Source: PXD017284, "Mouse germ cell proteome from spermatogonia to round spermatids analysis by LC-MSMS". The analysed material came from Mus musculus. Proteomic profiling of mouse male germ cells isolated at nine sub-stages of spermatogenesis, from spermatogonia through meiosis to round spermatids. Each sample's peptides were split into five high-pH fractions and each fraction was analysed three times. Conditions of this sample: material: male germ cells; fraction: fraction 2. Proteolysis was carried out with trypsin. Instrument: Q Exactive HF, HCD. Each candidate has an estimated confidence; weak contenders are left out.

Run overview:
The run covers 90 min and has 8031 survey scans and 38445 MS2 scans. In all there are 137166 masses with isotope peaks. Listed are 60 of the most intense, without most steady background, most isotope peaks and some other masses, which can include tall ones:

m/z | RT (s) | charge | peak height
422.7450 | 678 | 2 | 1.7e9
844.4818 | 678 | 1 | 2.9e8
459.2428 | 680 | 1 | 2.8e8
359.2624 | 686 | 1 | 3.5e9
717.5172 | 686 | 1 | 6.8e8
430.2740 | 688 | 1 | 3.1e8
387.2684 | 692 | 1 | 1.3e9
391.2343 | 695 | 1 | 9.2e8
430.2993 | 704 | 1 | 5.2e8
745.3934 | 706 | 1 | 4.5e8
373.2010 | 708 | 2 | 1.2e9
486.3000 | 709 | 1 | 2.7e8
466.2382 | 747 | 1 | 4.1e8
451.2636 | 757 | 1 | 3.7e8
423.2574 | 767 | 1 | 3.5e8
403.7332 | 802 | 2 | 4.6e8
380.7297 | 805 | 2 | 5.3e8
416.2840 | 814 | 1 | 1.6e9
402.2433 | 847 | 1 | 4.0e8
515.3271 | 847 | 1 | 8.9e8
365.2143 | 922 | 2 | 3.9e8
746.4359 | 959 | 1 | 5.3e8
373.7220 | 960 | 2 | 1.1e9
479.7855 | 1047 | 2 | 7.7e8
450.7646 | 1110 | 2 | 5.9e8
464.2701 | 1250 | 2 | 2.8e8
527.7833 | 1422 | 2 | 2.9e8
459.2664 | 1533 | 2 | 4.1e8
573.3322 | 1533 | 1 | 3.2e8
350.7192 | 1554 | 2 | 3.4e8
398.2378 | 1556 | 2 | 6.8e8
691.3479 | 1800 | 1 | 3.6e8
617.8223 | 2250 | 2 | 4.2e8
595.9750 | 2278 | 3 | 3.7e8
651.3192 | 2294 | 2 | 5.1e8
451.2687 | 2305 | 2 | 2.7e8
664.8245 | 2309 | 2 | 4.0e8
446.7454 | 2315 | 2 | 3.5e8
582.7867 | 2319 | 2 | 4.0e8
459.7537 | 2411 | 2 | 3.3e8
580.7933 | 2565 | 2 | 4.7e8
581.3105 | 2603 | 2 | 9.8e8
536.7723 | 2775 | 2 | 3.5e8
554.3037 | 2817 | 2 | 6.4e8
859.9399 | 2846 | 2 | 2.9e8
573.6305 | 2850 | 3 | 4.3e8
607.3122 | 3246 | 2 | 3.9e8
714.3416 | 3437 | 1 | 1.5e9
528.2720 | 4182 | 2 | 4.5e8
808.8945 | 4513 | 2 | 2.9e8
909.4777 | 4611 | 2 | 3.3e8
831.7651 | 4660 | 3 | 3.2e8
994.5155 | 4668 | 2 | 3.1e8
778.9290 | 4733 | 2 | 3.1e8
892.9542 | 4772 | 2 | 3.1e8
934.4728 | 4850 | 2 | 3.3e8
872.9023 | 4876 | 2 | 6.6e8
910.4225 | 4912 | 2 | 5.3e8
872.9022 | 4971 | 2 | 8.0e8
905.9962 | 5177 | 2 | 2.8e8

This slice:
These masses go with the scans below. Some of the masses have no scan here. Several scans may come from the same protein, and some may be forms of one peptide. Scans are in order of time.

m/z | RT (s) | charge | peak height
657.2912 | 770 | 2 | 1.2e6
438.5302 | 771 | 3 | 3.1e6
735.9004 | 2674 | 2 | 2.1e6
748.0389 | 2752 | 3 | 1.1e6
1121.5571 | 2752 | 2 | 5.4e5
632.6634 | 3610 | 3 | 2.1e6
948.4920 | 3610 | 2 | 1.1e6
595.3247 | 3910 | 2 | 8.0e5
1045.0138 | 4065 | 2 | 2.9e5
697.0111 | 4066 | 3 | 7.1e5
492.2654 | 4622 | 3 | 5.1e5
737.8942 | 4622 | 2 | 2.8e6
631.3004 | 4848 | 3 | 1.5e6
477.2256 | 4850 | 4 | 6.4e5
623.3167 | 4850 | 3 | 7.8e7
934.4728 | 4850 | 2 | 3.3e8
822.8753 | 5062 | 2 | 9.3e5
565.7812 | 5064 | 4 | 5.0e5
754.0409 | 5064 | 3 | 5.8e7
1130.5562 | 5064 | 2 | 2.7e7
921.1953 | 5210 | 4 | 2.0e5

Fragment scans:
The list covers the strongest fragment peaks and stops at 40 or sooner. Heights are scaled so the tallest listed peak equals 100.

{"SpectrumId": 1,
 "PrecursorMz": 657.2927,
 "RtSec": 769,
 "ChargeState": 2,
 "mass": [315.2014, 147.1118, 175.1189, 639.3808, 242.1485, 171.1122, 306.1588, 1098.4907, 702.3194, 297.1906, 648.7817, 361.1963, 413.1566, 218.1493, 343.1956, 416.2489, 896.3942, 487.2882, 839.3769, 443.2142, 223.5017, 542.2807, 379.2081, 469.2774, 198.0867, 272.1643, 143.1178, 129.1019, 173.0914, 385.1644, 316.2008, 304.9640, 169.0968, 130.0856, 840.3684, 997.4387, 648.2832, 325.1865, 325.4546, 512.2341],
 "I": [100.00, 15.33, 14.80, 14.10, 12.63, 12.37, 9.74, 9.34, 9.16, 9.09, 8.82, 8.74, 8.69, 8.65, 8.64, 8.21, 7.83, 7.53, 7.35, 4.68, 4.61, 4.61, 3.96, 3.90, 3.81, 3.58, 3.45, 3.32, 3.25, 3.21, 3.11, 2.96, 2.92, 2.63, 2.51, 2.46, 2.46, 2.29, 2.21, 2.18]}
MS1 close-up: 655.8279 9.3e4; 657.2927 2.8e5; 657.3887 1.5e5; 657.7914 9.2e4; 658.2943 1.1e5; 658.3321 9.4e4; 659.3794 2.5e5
What it could be: {"QSTTGHC(cam)VHMR": 0.99}
From: Heterogeneous nuclear ribonucleoprotein F (Hnrnpf, Q9Z2X1) (or a close relative)
Peak labels: y_1 at 175.1189, b_2-H2O at 198.0867, y_2 at 306.1588, y_3 at 443.2142, y_4 at 542.2807, precursor-H2O++ at 648.2832, precursor-NH3++ at 648.7817, y_5 at 702.3194, y_6 at 839.3769, y_7 at 896.3942, y_8 at 997.4387, y_9 at 1098.4907

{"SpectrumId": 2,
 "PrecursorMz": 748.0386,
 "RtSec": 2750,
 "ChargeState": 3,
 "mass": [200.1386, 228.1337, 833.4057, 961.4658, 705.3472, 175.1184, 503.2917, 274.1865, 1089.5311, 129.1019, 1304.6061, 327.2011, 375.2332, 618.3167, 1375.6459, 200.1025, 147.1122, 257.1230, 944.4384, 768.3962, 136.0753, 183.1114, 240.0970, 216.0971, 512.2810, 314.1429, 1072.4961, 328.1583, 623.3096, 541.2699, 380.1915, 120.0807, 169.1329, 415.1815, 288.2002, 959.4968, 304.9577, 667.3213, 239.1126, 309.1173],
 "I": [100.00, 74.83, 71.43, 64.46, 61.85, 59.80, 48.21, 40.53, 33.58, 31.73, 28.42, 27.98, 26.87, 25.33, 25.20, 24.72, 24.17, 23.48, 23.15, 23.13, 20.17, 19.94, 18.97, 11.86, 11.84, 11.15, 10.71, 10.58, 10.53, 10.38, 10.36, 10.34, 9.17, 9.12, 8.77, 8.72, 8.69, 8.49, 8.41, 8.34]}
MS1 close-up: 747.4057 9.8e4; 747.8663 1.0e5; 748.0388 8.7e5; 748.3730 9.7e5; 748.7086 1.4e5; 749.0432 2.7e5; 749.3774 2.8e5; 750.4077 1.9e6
What it could be: {"NLVNAQQVAGSAQQQSDQSIR": 0.99}
From: Terminal uridylyltransferase 4 (Tut4, B2RX14)
Peak labels: y_1 at 175.1184, int. AQ at 200.1025, a_2 at 200.1386, int. QS at 216.0971, b_2 at 228.1337, int. QQ at 257.1230, y_2 at 288.2002, int. NAQ at 314.1429, b_3 at 327.2011, int. AQQ at 328.1583, y_3 at 375.2332, y_4 at 503.2917, b_5 at 512.2810, y_5 at 618.3167, b_6-NH3 at 623.3096, y_6 at 705.3472, b_7 at 768.3962, y_7 at 833.4057, y_8-NH3 at 944.4384, y_8 at 961.4658, y_9-NH3 at 1072.4961, y_9 at 1089.5311, y_12 at 1304.6061, y_13 at 1375.6459

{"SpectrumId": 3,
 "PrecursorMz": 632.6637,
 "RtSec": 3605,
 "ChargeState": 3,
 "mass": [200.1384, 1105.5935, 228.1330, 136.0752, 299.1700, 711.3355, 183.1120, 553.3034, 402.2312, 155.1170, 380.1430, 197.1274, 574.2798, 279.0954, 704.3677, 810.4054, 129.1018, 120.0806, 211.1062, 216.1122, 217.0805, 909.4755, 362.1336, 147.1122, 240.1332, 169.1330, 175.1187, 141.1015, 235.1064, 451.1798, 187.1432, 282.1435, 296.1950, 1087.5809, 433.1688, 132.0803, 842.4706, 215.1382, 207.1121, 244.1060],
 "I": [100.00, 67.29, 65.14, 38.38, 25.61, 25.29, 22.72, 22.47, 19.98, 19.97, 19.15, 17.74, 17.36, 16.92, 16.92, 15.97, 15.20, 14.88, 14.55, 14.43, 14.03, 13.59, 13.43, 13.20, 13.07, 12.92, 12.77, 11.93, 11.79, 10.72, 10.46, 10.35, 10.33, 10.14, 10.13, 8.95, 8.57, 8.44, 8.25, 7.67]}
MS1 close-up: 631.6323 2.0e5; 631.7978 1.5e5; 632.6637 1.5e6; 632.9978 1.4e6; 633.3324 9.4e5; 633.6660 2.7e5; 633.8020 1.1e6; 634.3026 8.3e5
What it could be: {"NLAYDTLPVVVHGN(deam)GPTK": 0.98}
From: Procollagen-lysine,2-oxoglutarate 5-dioxygenase 1 (Plod1, Q9R0E2)
Peak labels: y_1-H2O at 129.1018, imm. Y at 136.0752, y_1 at 147.1122, int. PV-CO at 169.1330, int. TL-CO at 187.1432, int. PV at 197.1274, a_2 at 200.1384, int. AY-CO at 207.1121, b_2-NH3 at 211.1062, int. TL at 215.1382, int. DT at 217.0805, b_2 at 228.1330, int. AY at 235.1064, int. YD at 279.0954, b_3-NH3 at 282.1435, int. PVV at 296.1950, b_3 at 299.1700, int. YDT-H2O at 362.1336, int. YDT at 380.1430, y_4 at 402.2312, int. AYDT at 451.1798, y_11++ at 553.3034, y_6 at 574.2798, y_7 at 711.3355, y_8 at 810.4054, y_9 at 909.4755, y_11-H2O at 1087.5809, y_11 at 1105.5935

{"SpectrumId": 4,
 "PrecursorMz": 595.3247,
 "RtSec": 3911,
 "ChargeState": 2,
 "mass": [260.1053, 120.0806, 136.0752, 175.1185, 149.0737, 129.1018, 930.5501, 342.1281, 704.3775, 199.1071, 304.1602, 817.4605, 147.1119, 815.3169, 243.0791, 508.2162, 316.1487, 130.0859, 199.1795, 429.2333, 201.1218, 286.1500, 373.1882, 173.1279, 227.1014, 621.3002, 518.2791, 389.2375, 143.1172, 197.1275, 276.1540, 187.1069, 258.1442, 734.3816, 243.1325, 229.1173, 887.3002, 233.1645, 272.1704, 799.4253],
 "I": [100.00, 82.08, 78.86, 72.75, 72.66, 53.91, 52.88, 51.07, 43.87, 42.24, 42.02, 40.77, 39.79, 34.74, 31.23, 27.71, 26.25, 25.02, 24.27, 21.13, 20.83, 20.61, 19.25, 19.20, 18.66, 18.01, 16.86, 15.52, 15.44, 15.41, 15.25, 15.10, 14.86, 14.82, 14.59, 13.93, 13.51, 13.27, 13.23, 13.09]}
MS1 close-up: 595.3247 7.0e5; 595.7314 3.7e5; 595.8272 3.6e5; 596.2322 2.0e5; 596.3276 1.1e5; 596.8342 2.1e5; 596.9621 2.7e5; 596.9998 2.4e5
What it could be: {"MQLLSVEIEK": 0.99}
From: KH domain-containing, RNA-binding, signal transduction-associated protein 1 (Khdrbs1, Q60749)
Peak labels: y_1-H2O at 129.1018, y_1-NH3 at 130.0859, y_1 at 147.1119, b_2-NH3 at 243.0791, y_2-H2O at 258.1442, b_2 at 260.1053, y_2 at 276.1540, int. SVE at 316.1487, b_3 at 373.1882, y_3 at 389.2375, int. LSVE at 429.2333, y_4 at 518.2791, y_6 at 704.3775, y_7 at 817.4605, y_8 at 930.5501

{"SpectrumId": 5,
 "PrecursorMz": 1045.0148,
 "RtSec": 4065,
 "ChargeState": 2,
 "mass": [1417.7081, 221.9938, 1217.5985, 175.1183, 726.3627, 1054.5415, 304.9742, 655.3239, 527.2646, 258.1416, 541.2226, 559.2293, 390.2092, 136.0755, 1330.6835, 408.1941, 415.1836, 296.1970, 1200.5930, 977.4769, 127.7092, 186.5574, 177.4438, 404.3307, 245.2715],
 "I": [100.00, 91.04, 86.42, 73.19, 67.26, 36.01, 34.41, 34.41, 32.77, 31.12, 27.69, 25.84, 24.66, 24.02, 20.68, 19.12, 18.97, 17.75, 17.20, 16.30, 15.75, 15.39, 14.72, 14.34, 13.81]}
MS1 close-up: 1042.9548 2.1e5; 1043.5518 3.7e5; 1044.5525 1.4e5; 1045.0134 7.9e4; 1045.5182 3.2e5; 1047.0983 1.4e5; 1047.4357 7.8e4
What it could be: {"SGLEGDISLYNTLAQHNTR": 0.99}
From: Terminal uridylyltransferase 4 (Tut4, B2RX14)
Peak labels: imm. Y at 136.0755, y_1 at 175.1183, b_3 at 258.1416, y_3 at 390.2092, int. LEGD at 415.1836, y_4 at 527.2646, b_6-H2O at 541.2226, b_6 at 559.2293, y_5 at 655.3239, y_6 at 726.3627, y_9 at 1054.5415, y_10 at 1217.5985, y_11 at 1330.6835, y_12 at 1417.7081

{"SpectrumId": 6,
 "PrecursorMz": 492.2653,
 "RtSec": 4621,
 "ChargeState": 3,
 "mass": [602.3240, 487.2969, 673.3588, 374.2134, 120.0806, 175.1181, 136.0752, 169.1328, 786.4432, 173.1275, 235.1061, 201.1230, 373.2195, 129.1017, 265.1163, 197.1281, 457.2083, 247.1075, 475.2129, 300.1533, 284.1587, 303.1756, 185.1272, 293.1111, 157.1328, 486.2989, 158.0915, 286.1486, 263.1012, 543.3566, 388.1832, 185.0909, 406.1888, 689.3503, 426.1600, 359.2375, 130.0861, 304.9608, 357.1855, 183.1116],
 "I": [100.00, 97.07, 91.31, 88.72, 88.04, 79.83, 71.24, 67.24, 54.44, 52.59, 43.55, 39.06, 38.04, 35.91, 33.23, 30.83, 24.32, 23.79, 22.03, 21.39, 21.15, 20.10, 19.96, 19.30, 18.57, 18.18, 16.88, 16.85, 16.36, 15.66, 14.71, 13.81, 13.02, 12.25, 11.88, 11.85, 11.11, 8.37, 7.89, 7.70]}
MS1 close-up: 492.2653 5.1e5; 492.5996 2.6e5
What it could be: {"EYLSPVLADLAQR": 0.99}
From: Ribosome-releasing factor 2, mitochondrial (Gfm2, Q8R2Q4)
Peak labels: imm. Y at 136.0752, int. LA-CO at 157.1328, y_1-NH3 at 158.0915, int. PV-CO at 169.1328, int. LS-CO at 173.1275, y_1 at 175.1181, int. LS-H2O at 183.1116, int. SP at 185.0909, int. LA at 185.1272, int. PV at 197.1281, int. LS at 201.1230, a_2 at 265.1163, int. SPV at 284.1587, y_2-NH3 at 286.1486, b_2 at 293.1111, int. LAD at 300.1533, y_2 at 303.1756, y_3-NH3 at 357.1855, y_3 at 374.2134, b_3-H2O at 388.1832, b_4-H2O at 475.2129, y_4 at 487.2969, y_5 at 602.3240, y_6 at 673.3588, b_6 at 689.3503, y_7 at 786.4432

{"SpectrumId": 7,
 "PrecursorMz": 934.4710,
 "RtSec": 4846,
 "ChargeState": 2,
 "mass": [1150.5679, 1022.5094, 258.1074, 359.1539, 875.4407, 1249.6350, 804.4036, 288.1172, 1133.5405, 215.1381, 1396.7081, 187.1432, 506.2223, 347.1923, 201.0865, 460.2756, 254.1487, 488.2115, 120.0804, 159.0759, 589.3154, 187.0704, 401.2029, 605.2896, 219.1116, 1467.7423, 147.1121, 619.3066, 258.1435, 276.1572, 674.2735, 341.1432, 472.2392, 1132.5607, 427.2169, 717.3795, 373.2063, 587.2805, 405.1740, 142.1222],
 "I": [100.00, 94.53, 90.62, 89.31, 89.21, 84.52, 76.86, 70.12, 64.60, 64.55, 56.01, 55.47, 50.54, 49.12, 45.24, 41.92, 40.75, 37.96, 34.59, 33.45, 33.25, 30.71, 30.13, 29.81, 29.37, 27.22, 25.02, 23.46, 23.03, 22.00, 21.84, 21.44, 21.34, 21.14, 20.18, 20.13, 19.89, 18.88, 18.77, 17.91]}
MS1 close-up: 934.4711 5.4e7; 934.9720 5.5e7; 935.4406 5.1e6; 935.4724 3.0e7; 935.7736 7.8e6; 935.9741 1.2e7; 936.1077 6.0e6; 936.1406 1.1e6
What it could be: {"ITGEAFVQFASQELAEK": 0.99}
From: Heterogeneous nuclear ribonucleoprotein F (Hnrnpf, Q9Z2X1)
Peak labels: imm. F at 120.0804, y_1 at 147.1121, int. TG at 159.0759, int. GE at 187.0704, a_2 at 187.1432, int. EA at 201.0865, b_2 at 215.1381, int. AF at 219.1116, b_3-H2O at 254.1487, int. QE at 258.1074, y_2-H2O at 258.1435, y_2 at 276.1572, int. TGE at 288.1172, y_3 at 347.1923, int. TGEA at 359.1539, a_4 at 373.2063, b_4 at 401.2029, int. GEAF at 405.1740, y_4 at 460.2756, b_5 at 472.2392, y_5 at 589.3154, b_6 at 619.3066, y_6 at 717.3795, y_7 at 804.4036, y_8 at 875.4407, y_9 at 1022.5094, y_10-H2O at 1132.5607, y_10 at 1150.5679, y_11 at 1249.6350, y_12 at 1396.7081, y_13 at 1467.7423

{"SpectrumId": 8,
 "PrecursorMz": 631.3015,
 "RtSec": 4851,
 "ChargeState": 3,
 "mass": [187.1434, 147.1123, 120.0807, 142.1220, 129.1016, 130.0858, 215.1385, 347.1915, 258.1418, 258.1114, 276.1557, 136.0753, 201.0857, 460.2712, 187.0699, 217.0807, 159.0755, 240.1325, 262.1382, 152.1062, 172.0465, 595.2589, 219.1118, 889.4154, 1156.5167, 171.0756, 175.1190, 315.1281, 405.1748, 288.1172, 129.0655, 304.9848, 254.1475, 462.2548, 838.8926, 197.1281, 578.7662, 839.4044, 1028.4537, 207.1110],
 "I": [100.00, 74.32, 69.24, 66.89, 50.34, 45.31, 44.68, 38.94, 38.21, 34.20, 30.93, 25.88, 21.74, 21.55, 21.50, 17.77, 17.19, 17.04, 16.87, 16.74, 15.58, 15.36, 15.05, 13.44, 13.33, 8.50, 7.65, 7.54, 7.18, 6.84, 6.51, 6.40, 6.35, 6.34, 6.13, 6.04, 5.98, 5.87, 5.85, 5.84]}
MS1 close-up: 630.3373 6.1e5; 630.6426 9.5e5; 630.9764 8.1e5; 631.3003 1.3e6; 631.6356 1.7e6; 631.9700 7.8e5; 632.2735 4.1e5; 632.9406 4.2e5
What it could be: {"ITGEAFVQFASQELAEK and an aluminium ion in place of three protons (+23.958 Da), position not fixed by the fragments": 0.40}
From: Heterogeneous nuclear ribonucleoprotein F (Hnrnpf, Q9Z2X1), if the peptide is right
Peak labels: imm. F at 120.0807, y_1-H2O at 129.1016, y_1-NH3 at 130.0858, y_1 at 147.1123, int. TG at 159.0755, int. GE at 187.0699, a_2 at 187.1434, b_2-H2O at 197.1281, int. EA at 201.0857, b_2 at 215.1385, int. AF at 219.1118, b_3-H2O at 254.1475, y_2-H2O at 258.1418, y_2 at 276.1557, int. TGE at 288.1172, y_3 at 347.1915, int. GEAF at 405.1748, y_4 at 460.2712, y_10-H2O++ at 578.7662, y_5-H2O at 595.2589, y_9-H2O at 1028.4537, y_10-H2O at 1156.5167

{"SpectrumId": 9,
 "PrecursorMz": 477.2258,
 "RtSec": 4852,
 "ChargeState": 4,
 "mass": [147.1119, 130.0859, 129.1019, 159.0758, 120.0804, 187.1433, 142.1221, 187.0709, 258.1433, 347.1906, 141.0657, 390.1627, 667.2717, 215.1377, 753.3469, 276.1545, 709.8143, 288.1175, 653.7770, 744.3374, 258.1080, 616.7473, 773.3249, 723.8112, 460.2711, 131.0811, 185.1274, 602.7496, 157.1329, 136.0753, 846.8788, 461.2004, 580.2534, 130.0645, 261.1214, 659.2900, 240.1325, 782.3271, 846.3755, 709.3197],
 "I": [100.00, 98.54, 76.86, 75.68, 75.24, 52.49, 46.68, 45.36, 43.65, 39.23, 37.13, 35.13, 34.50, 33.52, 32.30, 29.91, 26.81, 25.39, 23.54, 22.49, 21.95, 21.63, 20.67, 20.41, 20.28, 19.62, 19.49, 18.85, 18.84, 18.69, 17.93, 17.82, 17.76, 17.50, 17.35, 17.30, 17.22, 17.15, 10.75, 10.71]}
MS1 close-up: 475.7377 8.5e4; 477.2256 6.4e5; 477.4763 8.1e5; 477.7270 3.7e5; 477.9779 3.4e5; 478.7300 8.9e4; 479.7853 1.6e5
What it could be: {"ITGEAFVQFASQELAEK + a calcium ion in place of two protons (+37.947 Da) (site open)": 0.40}
From: Heterogeneous nuclear ribonucleoprotein F (Hnrnpf, Q9Z2X1), if the peptide is right
Peak labels: imm. F at 120.0804, y_1-H2O at 129.1019, y_1-NH3 at 130.0859, int. TG-CO at 131.0811, int. TG-H2O at 141.0657, y_1 at 147.1119, int. LA-CO at 157.1329, int. TG at 159.0758, int. LA at 185.1274, int. GE at 187.0709, a_2 at 187.1433, b_2 at 215.1377, int. GEA at 258.1080, y_2-H2O at 258.1433, y_2 at 276.1545, int. TGE at 288.1175, y_3 at 347.1906, y_4 at 460.2711, y_12-NH3++ at 709.3197, y_13-H2O++ at 744.3374, y_13++ at 753.3469, y_15++ at 846.3755, y_15++ isotope at 846.8788

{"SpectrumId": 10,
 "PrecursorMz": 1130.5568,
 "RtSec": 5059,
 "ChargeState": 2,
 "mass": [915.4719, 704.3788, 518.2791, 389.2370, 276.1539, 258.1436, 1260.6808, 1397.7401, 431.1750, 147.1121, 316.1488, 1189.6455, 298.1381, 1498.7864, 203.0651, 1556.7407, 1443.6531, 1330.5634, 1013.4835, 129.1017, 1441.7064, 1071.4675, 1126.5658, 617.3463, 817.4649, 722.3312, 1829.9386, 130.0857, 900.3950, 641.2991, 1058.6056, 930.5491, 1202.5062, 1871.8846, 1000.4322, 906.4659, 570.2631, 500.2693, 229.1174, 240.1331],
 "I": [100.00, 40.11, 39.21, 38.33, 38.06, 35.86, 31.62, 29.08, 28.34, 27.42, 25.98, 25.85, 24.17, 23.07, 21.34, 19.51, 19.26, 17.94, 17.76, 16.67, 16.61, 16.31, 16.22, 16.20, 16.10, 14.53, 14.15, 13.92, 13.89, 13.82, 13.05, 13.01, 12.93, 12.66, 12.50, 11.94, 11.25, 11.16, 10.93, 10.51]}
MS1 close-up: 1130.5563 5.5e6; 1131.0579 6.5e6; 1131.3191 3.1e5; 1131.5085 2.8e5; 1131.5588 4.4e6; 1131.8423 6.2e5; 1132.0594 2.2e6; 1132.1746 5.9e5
Relative to scan 4, the neutral mass is about 1070.46 Da heavier. Shared peaks include that scan's y_1, y_2, y_3, y_4, y_6, y_7 and y_8. Moved by the same mass: scan 4's b_2 to 1330.5634 (b_12 here), b_3 to 1443.6531 (b_13 here).
What it could be: {"DSLDPSFTHAMQLLSVEIEK": 0.99}
From: KH domain-containing, RNA-binding, signal transduction-associated protein 1 (Khdrbs1, Q60749)
Peak labels: y_1-H2O at 129.1017, y_1-NH3 at 130.0857, y_1 at 147.1121, b_2 at 203.0651, int. LD at 229.1174, y_2-H2O at 258.1436, y_2 at 276.1539, b_3-H2O at 298.1381, b_3 at 316.1488, y_3 at 389.2370, b_4 at 431.1750, y_4-H2O at 500.2693, y_4 at 518.2791, int. PSFTH at 570.2631, y_5 at 617.3463, int. PSFTHA at 641.2991, y_6 at 704.3788, b_13++ at 722.3312, y_7 at 817.4649, y_16-H2O++ at 906.4659, y_16++ at 915.4719, y_8 at 930.5491, b_9 at 1000.4322, y_9 at 1058.6056, b_10 at 1071.4675, y_10 at 1189.6455, b_11 at 1202.5062, y_11 at 1260.6808, b_12 at 1330.5634, y_12 at 1397.7401, b_13 at 1443.6531, y_13 at 1498.7864, b_14 at 1556.7407, y_16 at 1829.9386, b_17 at 1871.8846

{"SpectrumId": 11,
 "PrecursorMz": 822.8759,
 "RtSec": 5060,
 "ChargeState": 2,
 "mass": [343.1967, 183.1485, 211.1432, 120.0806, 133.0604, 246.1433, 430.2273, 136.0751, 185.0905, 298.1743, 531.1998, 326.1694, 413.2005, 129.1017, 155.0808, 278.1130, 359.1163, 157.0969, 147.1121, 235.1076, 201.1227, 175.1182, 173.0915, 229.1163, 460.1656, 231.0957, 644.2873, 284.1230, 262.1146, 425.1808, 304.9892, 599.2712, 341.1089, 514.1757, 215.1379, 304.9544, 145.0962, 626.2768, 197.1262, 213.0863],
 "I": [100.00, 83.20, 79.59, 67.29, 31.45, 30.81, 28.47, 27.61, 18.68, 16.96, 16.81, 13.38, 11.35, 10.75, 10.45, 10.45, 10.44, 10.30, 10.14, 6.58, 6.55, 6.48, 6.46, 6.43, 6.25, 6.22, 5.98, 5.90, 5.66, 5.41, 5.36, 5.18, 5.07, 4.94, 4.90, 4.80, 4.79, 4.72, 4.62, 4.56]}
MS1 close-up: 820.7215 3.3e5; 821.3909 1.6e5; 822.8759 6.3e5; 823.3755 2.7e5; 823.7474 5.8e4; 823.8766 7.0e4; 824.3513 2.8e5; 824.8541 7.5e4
What it could be: {"ATENDIYNFFSPLN": 0.99}
From: Heterogeneous nuclear ribonucleoprotein F (Hnrnpf, Q9Z2X1) (or a close relative)
Peak labels: imm. F at 120.0806, y_1 at 133.0604, imm. Y at 136.0751, a_2 at 145.0962, b_2-H2O at 155.0808, int. SP-CO at 157.0969, b_2 at 173.0915, int. PL-CO at 183.1485, int. SP at 185.0905, int. PL at 211.1432, int. TE-H2O at 213.0863, y_2-NH3 at 229.1163, int. TE at 231.0957, int. FS at 235.1076, y_2 at 246.1433, int. YN at 278.1130, b_3-H2O at 284.1230, int. SPL at 298.1743, y_3-NH3 at 326.1694, int. END-H2O at 341.1089, y_3 at 343.1967, int. END at 359.1163, y_4-NH3 at 413.2005, int. YNF at 425.1808, y_4 at 430.2273, int. TEND at 460.1656, b_5-NH3 at 514.1757, b_5 at 531.1998, b_6-H2O at 626.2768, b_6 at 644.2873

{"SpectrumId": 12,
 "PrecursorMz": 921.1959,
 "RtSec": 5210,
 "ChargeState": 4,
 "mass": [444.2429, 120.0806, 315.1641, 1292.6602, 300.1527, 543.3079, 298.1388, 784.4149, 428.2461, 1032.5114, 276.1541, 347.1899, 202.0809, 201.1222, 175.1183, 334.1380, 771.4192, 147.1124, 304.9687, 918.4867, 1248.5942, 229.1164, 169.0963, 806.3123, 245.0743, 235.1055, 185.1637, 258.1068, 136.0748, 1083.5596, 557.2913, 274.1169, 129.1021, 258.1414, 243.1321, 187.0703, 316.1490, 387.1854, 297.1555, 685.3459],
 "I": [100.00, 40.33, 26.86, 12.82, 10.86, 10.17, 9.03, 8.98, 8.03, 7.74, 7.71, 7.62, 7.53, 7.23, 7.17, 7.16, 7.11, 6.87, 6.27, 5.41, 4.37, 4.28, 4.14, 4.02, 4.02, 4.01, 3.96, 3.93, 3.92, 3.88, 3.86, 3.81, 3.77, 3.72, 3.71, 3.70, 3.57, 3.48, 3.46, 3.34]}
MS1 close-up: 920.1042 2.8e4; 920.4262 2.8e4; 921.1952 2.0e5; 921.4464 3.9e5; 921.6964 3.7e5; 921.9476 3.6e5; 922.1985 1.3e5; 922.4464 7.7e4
What it could be: {"NSLIEQVADLDDEFADLVLGEFSENFDLVPAEK": 0.90}
From: Ribosome-releasing factor 2, mitochondrial (Gfm2, Q8R2Q4)
Peak labels: imm. F at 120.0806, y_1-H2O at 129.1021, y_1 at 147.1124, int. PA at 169.0963, int. AD at 187.0703, int. SL at 201.1222, b_2 at 202.0809, int. DL at 229.1164, int. FS at 235.1055, int. IE at 243.1321, int. DE at 245.0743, int. EQ at 258.1068, y_2-H2O at 258.1414, y_2 at 276.1541, b_3-H2O at 297.1555, b_3-NH3 at 298.1388, int. ADL at 300.1527, b_3 at 315.1641, int. FAD at 334.1380, y_3 at 347.1899, b_4 at 428.2461, y_4 at 444.2429, y_5 at 543.3079, b_5 at 557.2913, b_6 at 685.3459, y_7 at 771.4192, b_7 at 784.4149, y_8 at 918.4867, b_10 at 1083.5596, y_11 at 1248.5942

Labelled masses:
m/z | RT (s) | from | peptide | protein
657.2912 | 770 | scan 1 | QSTTGHC(cam)VHMR | Hnrnpf (or a close relative)
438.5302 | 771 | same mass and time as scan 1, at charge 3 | QSTTGHC(cam)VHMR | Hnrnpf (or a close relative)
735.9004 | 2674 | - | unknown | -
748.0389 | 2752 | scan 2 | NLVNAQQVAGSAQQQSDQSIR | Tut4
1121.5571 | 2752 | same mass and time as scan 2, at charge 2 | NLVNAQQVAGSAQQQSDQSIR | Tut4
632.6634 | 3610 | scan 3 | NLAYDTLPVVVHGN(deam)GPTK | Plod1
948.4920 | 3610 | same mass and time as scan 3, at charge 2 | NLAYDTLPVVVHGN(deam)GPTK | Plod1
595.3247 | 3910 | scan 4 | MQLLSVEIEK | Khdrbs1
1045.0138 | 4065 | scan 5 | SGLEGDISLYNTLAQHNTR | Tut4
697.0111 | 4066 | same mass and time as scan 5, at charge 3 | SGLEGDISLYNTLAQHNTR | Tut4
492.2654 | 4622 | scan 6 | EYLSPVLADLAQR | Gfm2
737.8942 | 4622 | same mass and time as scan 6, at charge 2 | EYLSPVLADLAQR | Gfm2
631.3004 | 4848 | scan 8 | ITGEAFVQFASQELAEK, carrying an aluminium ion in place of three protons (+23.958 Da) at an undetermined site (only a guess) | Hnrnpf, if the peptide is right
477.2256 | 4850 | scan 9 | ITGEAFVQFASQELAEK plus a calcium ion in place of two protons (+37.947 Da), site not determined (only a guess) | Hnrnpf, if the peptide is right
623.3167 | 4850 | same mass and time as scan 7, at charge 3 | ITGEAFVQFASQELAEK | Hnrnpf
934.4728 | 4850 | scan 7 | ITGEAFVQFASQELAEK | Hnrnpf
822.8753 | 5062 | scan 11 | ATENDIYNFFSPLN | Hnrnpf (or a close relative)
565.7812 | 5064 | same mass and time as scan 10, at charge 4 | DSLDPSFTHAMQLLSVEIEK | Khdrbs1
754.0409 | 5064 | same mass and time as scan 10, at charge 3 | DSLDPSFTHAMQLLSVEIEK | Khdrbs1
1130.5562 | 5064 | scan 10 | DSLDPSFTHAMQLLSVEIEK | Khdrbs1
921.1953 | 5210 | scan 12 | NSLIEQVADLDDEFADLVLGEFSENFDLVPAEK | Gfm2

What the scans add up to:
- Scans 1, 7 and 11: 3 peptides of Heterogeneous nuclear ribonucleoprotein F (Hnrnpf, Q9Z2X1). These scans cover residues 151-167, 284-294 and 300-313 of its 415 residues. 2 of the peptides could also come from a close relative. Scans 8 and 9 may belong here too.
- Scans 2 and 5: 2 peptides of Terminal uridylyltransferase 4 (Tut4, B2RX14). These scans cover residues 1082-1100 and 1394-1414 of its 1644 residues.
- Scans 4 and 10: 2 peptides of KH domain-containing, RNA-binding, signal transduction-associated protein 1 (Khdrbs1, Q60749). These scans cover residues 112-131 of its 443 residues.
- Scans 6 and 12: 2 peptides of Ribosome-releasing factor 2, mitochondrial (Gfm2, Q8R2Q4). These scans cover residues 278-310 and 696-708 of its 779 residues.